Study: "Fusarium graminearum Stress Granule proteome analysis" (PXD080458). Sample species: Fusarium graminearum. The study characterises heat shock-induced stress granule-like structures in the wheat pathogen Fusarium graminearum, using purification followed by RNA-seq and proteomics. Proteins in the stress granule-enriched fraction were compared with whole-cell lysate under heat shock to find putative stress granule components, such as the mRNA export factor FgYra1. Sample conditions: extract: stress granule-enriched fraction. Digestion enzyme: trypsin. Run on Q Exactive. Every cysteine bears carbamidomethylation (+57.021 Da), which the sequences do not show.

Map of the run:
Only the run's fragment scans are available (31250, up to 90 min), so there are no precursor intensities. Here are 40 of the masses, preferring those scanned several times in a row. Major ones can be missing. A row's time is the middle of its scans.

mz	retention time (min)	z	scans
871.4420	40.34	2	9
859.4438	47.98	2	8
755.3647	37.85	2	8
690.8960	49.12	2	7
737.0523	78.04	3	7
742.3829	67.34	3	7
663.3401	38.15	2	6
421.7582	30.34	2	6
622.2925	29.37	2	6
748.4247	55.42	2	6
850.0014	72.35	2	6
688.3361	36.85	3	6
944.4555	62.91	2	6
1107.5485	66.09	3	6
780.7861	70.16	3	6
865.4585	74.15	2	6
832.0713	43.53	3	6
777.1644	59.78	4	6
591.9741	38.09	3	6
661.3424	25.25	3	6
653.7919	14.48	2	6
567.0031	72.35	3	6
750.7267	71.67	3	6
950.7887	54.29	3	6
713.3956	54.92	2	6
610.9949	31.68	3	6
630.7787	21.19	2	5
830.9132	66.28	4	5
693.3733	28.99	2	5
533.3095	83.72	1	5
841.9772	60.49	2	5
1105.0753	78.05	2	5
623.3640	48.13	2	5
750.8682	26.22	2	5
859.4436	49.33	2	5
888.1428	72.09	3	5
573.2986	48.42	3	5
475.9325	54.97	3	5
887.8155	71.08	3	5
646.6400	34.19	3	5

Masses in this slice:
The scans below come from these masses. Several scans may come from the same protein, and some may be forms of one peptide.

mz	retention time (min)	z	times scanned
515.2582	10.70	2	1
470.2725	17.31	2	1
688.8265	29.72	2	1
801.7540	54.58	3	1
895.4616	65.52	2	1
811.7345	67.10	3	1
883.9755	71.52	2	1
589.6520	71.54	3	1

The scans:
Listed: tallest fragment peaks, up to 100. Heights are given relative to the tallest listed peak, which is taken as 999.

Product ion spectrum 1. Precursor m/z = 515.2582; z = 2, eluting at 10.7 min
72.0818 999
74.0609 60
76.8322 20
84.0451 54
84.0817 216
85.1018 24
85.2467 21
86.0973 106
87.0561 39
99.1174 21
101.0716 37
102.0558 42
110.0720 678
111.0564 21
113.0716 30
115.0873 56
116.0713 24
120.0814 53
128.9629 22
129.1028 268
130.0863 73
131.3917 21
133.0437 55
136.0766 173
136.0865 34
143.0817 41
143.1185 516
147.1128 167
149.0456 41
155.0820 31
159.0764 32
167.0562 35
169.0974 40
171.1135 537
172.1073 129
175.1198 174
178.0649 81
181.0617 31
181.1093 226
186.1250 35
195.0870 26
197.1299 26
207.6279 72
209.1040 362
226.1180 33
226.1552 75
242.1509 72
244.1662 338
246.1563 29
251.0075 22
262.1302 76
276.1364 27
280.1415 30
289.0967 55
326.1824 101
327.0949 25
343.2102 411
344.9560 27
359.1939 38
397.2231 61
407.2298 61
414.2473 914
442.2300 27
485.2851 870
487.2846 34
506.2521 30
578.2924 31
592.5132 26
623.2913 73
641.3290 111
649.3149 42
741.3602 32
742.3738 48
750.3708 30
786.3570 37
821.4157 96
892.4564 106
Sequence: HAATAGNYPK
How sure: confident, 99%
Identified fragments: 110.0720 -> H immonium | 209.1040 -> b2 | 244.1662 -> y2 | 129.1028 -> y1-H2O | 181.1093 -> a2 | 84.0817 -> K-NH3 immonium | 136.0766 -> Y immonium | 147.1128 -> y1 | 892.4564 -> y9 | 821.4157 -> y8 | 262.1302 -> b3-H2O | 226.1552 -> y2-H2O | 130.0863 -> y1-NH3 | 623.2913 -> b7 | 407.2298 -> y3 | 74.0609 -> T immonium | 87.0561 -> N immonium | 786.3570 -> b8 | 578.2924 -> y5 | 280.1415 -> b3 | 506.2521 -> p-H2O 2+ | 750.3708 -> y7

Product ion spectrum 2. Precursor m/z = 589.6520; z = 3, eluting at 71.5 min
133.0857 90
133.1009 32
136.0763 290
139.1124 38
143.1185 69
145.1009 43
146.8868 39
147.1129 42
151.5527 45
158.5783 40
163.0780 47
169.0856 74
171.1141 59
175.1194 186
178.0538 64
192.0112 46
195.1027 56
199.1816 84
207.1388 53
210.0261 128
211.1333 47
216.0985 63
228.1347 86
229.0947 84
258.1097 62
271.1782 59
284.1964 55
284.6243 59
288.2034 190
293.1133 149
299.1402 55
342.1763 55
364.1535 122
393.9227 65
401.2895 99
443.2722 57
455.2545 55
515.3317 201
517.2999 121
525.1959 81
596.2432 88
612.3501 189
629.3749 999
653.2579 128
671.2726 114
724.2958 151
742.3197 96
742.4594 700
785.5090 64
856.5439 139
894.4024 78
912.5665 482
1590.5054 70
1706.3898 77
Sequence: QSYYEALGLINNLLR
How sure: confident, 99%
Identified fragments: 629.3749 -> y5 | 742.4594 -> y6 | 912.5665 -> y8 | 136.0763 -> Y immonium | 515.3317 -> y4 | 288.2034 -> y2 | 612.3501 -> y5-NH3 | 175.1194 -> y1 | 724.2958 -> b6-H2O | 293.1133 -> internal YE | 653.2579 -> b5-H2O | 364.1535 -> internal YEA | 671.2726 -> b5 | 401.2895 -> y3 | 228.1347 -> internal IN | 229.0947 -> internal NN | 525.1959 -> b4-NH3 | 894.4024 -> b8-H2O | 143.1185 -> internal LG-CO | 216.0985 -> b2 | 171.1141 -> internal LG | 271.1782 -> y2-NH3 | 284.1964 -> internal LGL | 342.1763 -> internal INN

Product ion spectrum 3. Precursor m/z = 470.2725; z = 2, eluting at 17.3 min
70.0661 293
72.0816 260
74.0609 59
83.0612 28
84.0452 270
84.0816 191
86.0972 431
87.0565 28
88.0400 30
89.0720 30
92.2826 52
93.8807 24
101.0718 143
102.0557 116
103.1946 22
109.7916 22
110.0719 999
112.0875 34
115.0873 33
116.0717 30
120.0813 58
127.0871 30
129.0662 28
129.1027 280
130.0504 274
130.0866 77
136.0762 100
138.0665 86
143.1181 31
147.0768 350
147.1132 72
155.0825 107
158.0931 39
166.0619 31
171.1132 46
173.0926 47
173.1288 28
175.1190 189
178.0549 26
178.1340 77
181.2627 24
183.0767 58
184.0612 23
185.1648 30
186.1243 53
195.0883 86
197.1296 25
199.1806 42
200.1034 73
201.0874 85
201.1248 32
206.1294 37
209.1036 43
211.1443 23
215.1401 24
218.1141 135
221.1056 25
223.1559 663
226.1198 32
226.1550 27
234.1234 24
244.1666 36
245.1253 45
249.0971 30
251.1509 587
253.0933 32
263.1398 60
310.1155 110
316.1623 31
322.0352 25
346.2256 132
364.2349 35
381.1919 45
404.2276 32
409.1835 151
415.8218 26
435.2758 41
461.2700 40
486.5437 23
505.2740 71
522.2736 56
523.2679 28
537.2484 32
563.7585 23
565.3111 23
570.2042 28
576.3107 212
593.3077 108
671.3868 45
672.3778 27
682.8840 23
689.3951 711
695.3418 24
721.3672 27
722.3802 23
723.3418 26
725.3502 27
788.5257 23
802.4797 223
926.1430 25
Sequence: HLLATAASR
How sure: confident, 99%
Identified fragments: 110.0719 -> H immonium | 689.3951 -> y7 | 223.1559 -> a2 | 251.1509 -> b2 | 86.0972 -> L/I immonium | 802.4797 -> y8 | 576.3107 -> y6 | 175.1190 -> y1 | 346.2256 -> b3-H2O | 155.0825 -> internal AT-H2O | 505.2740 -> y5 | 74.0609 -> T immonium | 173.0926 -> internal AT | 671.3868 -> y7-H2O | 245.1253 -> y2-NH3 | 435.2758 -> b4 | 461.2700 -> p-H2O 2+ | 158.0931 -> y1-NH3 | 364.2349 -> b3 | 112.0875 -> R-NH3 immonium | 404.2276 -> y4 | 316.1623 -> y3-NH3

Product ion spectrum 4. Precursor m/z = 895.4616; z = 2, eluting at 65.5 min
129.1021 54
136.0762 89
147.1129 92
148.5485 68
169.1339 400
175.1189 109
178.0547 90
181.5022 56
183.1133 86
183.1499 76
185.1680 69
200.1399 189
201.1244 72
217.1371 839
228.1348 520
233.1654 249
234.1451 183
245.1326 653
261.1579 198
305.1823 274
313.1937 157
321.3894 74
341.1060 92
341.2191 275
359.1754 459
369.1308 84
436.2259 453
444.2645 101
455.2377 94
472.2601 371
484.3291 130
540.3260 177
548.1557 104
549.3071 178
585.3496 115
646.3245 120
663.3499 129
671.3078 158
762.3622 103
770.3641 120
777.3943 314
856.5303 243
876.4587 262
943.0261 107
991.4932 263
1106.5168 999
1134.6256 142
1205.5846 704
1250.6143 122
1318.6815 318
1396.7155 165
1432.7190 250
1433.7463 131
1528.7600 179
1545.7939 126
Sequence: IMLNLVDDVNNLMASK
How sure: confident, 99%
Identified fragments: 1106.5168 -> y10 | 217.1371 -> a2 | 1205.5846 -> y11 | 245.1326 -> b2 | 228.1348 -> internal LN | 359.1754 -> internal MLN | 436.2259 -> y4 | 472.2601 -> b4 | 1318.6815 -> y12 | 777.3943 -> y7 | 341.2191 -> internal LNL | 305.1823 -> y3 | 991.4932 -> y9 | 876.4587 -> y8 | 1432.7190 -> y13 | 200.1399 -> internal LN-CO | 234.1451 -> y2 | 1528.7600 -> y14-NH3 | 549.3071 -> y5 | 663.3499 -> y6 | 1545.7939 -> y14 | 646.3245 -> y6-NH3 | 585.3496 -> b5 | 444.2645 -> a4 | 455.2377 -> b4-NH3 | 147.1129 -> y1 | 129.1021 -> y1-H2O

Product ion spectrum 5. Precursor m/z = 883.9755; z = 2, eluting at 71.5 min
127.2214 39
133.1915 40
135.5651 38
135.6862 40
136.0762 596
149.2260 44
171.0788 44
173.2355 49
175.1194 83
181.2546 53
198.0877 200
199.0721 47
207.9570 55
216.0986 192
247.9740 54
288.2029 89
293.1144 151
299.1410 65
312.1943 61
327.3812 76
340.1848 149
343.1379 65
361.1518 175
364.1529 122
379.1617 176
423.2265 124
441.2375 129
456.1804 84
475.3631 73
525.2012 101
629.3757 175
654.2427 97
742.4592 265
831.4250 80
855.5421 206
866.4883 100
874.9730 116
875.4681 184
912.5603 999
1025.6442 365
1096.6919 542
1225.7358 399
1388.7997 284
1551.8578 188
The same neutral mass as scan 2, at another charge and at about the same time. Recurring here: scan 2's b2, y1, y2, y5, y6 and y8.
Sequence: QSYYEALGLINNLLR
How sure: confident, 99%
Identified fragments: 912.5603 -> y8 | 136.0762 -> Y immonium | 1096.6919 -> y10 | 1225.7358 -> y11 | 1025.6442 -> y9 | 1388.7997 -> y12 | 742.4592 -> y6 | 855.5421 -> y7 | 198.0877 -> b2-H2O | 216.0986 -> b2 | 1551.8578 -> y13 | 875.4681 -> p-NH3 2+ | 379.1617 -> b3 | 361.1518 -> b3-H2O | 629.3757 -> y5 | 293.1144 -> internal YE | 364.1529 -> internal YEA | 874.9730 -> p-H2O 2+ | 525.2012 -> b4-NH3 | 654.2427 -> b5-NH3 | 288.2029 -> y2 | 456.1804 -> internal YYE | 175.1194 -> y1 | 199.0721 -> b2-NH3

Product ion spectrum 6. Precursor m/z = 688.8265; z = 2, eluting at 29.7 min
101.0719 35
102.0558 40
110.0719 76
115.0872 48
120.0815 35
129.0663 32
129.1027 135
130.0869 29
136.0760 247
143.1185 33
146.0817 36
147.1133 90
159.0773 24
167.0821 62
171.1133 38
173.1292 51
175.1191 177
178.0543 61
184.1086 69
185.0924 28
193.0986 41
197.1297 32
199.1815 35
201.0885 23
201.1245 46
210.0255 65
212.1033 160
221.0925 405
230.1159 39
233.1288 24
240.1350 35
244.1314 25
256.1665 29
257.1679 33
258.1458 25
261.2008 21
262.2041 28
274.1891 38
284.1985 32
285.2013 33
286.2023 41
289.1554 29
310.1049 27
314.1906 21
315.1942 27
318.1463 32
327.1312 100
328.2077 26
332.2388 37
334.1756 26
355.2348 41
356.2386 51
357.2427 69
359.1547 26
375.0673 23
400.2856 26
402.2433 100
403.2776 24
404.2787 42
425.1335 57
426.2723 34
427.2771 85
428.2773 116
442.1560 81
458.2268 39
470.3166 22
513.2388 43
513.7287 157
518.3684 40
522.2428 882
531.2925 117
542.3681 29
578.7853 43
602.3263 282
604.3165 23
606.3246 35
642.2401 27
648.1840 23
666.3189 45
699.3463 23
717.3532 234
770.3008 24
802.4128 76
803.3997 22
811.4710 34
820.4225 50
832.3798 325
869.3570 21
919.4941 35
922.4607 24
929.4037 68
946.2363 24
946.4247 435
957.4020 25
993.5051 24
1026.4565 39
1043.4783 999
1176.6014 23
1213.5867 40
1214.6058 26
Sequence: YGLPNDDAEQVR
How sure: confident, 99%
Identified fragments: 1043.4783 -> y9 | 522.2428 -> y9 2+ | 946.4247 -> y8 | 221.0925 -> b2 | 832.3798 -> y7 | 602.3263 -> y5 | 136.0760 -> Y immonium | 717.3532 -> y6 | 175.1191 -> y1 | 212.1033 -> internal PN | 513.7287 -> y9-NH3 2+ | 531.2925 -> y4 | 327.1312 -> internal PND | 402.2433 -> y3 | 442.1560 -> internal PNDD | 184.1086 -> internal PN-CO | 929.4037 -> y8-NH3 | 513.2388 -> y9-H2O 2+ | 578.7853 -> y10 2+ | 193.0986 -> a2 | 1213.5867 -> y11 | 102.0558 -> E immonium | 1026.4565 -> y9-NH3 | 171.1133 -> internal GL | 274.1891 -> y2 | 101.0719 -> Q immonium | 143.1185 -> internal GL-CO | 642.2401 -> internal PNDDAE | 334.1756 -> b3 | 957.4020 -> b9-H2O | 201.0885 -> internal AE | 699.3463 -> y6-H2O

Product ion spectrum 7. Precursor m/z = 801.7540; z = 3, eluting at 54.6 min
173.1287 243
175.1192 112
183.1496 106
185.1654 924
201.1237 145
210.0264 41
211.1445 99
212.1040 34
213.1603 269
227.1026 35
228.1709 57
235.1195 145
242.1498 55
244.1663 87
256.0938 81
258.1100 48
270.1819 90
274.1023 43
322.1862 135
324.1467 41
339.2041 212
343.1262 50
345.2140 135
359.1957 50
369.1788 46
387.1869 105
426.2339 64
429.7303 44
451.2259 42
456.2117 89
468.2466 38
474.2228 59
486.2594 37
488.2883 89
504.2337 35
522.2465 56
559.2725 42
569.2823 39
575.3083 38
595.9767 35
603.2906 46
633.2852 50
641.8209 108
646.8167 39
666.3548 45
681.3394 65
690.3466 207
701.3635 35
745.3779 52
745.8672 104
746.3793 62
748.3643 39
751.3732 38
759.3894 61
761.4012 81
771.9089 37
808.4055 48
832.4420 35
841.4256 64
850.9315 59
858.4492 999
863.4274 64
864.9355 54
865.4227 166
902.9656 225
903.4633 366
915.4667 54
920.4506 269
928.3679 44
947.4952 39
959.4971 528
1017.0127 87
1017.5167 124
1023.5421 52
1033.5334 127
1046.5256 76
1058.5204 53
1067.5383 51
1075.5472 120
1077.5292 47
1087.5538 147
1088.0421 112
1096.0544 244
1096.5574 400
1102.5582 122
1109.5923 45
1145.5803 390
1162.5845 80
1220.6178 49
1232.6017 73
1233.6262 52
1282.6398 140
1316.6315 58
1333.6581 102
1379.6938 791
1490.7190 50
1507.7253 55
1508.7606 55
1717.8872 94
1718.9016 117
Sequence: VIGTDLSPIQPHWTPPNVEFR
How sure: confident, 99%
Identified fragments: 858.4492 -> y7 | 185.1654 -> a2 | 1379.6938 -> y11 | 959.4971 -> y8 | 1096.5574 -> y19 2+ M+1 | 1145.5803 -> y9 | 903.4633 -> y15 2+ M+1 | 213.1603 -> b2 | 1096.0544 -> y19 2+ | 173.1287 -> internal LS-CO | 902.9656 -> y15 2+ | 339.2041 -> internal PIQ | 690.3466 -> y11 2+ | 1087.5538 -> y19-NH3 2+ | 235.1195 -> internal PH | 201.1237 -> internal LS | 1282.6398 -> y10 | 322.1862 -> y2 | 1017.5167 -> y17 2+ M+1 | 1718.9016 -> y14 M+1 | 175.1192 -> y1 | 641.8209 -> y10 2+ | 183.1496 -> internal PI-CO | 387.1869 -> internal IGTD | 745.8672 -> y12-NH3 2+ | 211.1445 -> internal PI | 1717.8872 -> y14 | 270.1819 -> b3 | 1017.0127 -> y17 2+ | 761.4012 -> y6 | 256.0938 -> internal GTD-H2O | 681.3394 -> y11-H2O 2+ | 841.4256 -> y7-NH3 | 426.2339 -> internal SPIQ | 850.9315 -> y14-NH3 2+ | 522.2465 -> internal PHWT | 242.1498 -> internal IQ | 1507.7253 -> y12 | 1058.5204 -> y18-H2O 2+ | 745.3779 -> y12-H2O 2+ | 1067.5383 -> y18 2+ | 1490.7190 -> y12-NH3 | 429.7303 -> y7 2+ | 274.1023 -> internal GTD | 451.2259 -> y3 | 324.1467 -> internal HW | 468.2466 -> b5-H2O | 486.2594 -> b5 | 212.1040 -> internal PN

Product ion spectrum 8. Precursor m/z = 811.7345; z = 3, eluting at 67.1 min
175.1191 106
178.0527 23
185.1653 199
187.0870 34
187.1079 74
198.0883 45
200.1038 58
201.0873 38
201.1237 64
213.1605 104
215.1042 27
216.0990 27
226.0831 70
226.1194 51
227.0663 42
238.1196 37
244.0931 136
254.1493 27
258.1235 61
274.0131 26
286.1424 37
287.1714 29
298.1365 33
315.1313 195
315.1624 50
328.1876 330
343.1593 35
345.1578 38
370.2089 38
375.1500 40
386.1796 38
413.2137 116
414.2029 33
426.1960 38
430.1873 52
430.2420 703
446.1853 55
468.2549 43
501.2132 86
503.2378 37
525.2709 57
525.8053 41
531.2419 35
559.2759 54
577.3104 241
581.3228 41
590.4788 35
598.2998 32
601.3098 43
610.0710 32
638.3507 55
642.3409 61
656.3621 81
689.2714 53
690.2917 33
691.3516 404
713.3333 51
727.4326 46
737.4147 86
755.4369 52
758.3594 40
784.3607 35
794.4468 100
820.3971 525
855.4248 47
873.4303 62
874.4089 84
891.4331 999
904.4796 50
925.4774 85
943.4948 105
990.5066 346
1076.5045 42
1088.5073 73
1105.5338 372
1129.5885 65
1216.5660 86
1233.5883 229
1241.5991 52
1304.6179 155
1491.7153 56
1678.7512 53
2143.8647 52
Sequence: IVDLGTGVGMWAQDVAENFPSAR
How sure: confident, 99%
Identified fragments: 891.4331 -> y8 | 430.2420 -> y4 | 820.3971 -> y7 | 691.3516 -> y6 | 1105.5338 -> y10 | 990.5066 -> y9 | 328.1876 -> b3 | 577.3104 -> y5 | 1233.5883 -> y11 | 185.1653 -> a2 | 315.1313 -> internal AQD | 1304.6179 -> y12 | 244.0931 -> internal QD | 413.2137 -> y4-NH3 | 175.1191 -> y1 | 943.4948 -> b10 | 213.1605 -> b2 | 794.4468 -> b9-H2O | 501.2132 -> internal WAQD | 737.4147 -> b8-H2O | 1216.5660 -> y11-NH3 | 925.4774 -> b10-H2O | 874.4089 -> y8-NH3 | 656.3621 -> b7 | 187.1079 -> internal VD-CO | 1088.5073 -> y10-NH3 | 873.4303 -> y8-H2O | 258.1235 -> internal WA | 200.1038 -> internal AQ | 638.3507 -> b7-H2O | 446.1853 -> internal GMWA | 755.4369 -> b8 | 727.4326 -> a8 | 198.0883 -> internal GTG-H2O | 375.1500 -> internal GMW | 345.1578 -> internal GVGM | 201.0873 -> internal AE | 286.1424 -> internal DLG | 343.1593 -> internal QDV | 414.2029 -> internal AQDV | 215.1042 -> internal VD | 216.0990 -> internal GTG

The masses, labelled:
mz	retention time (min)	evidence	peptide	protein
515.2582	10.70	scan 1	HAATAGNYPK	Protein arginine methyltransferase NDUFAF7 (A0A4E9DDX9)
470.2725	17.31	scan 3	HLLATAASR	Protein arginine methyltransferase NDUFAF7 (A0A4E9DDX9)
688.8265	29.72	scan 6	YGLPNDDAEQVR	Methyltransferase domain-containing protein (A0A2H3FCU3)
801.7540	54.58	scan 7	VIGTDLSPIQPHWTPPNVEFR	Methyltransferase domain-containing protein (A0A2H3FCU3)
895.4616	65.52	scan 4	IMLNLVDDVNNLMASK	PCI domain-containing protein (A0A2H3FS36)
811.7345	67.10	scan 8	IVDLGTGVGMWAQDVAENFPSAR	Methyltransferase domain-containing protein (A0A2H3FCU3)
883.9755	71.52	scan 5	QSYYEALGLINNLLR	PCI domain-containing protein (A0A2H3FS36)
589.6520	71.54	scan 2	QSYYEALGLINNLLR	PCI domain-containing protein (A0A2H3FS36)

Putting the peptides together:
- Scans 1 and 3: 2 peptides of Protein arginine methyltransferase NDUFAF7 (FUG_LOCUS257998, A0A4E9DDX9, Gibberella zeae). These scans cover residues 232-240 and 322-331 of its 562 residues.
- Scans 2, 4 and 5: 2 peptides of PCI domain-containing protein (FUG_LOCUS431664, A0A2H3FS36, Gibberella zeae). These scans cover residues 141-155 and 259-274 of its 423 residues.
- Scans 6, 7 and 8: 3 peptides of Methyltransferase domain-containing protein (FUG_LOCUS187892, A0A2H3FCU3, Gibberella zeae). These scans cover residues 48-59 and 88-131 of its 321 residues.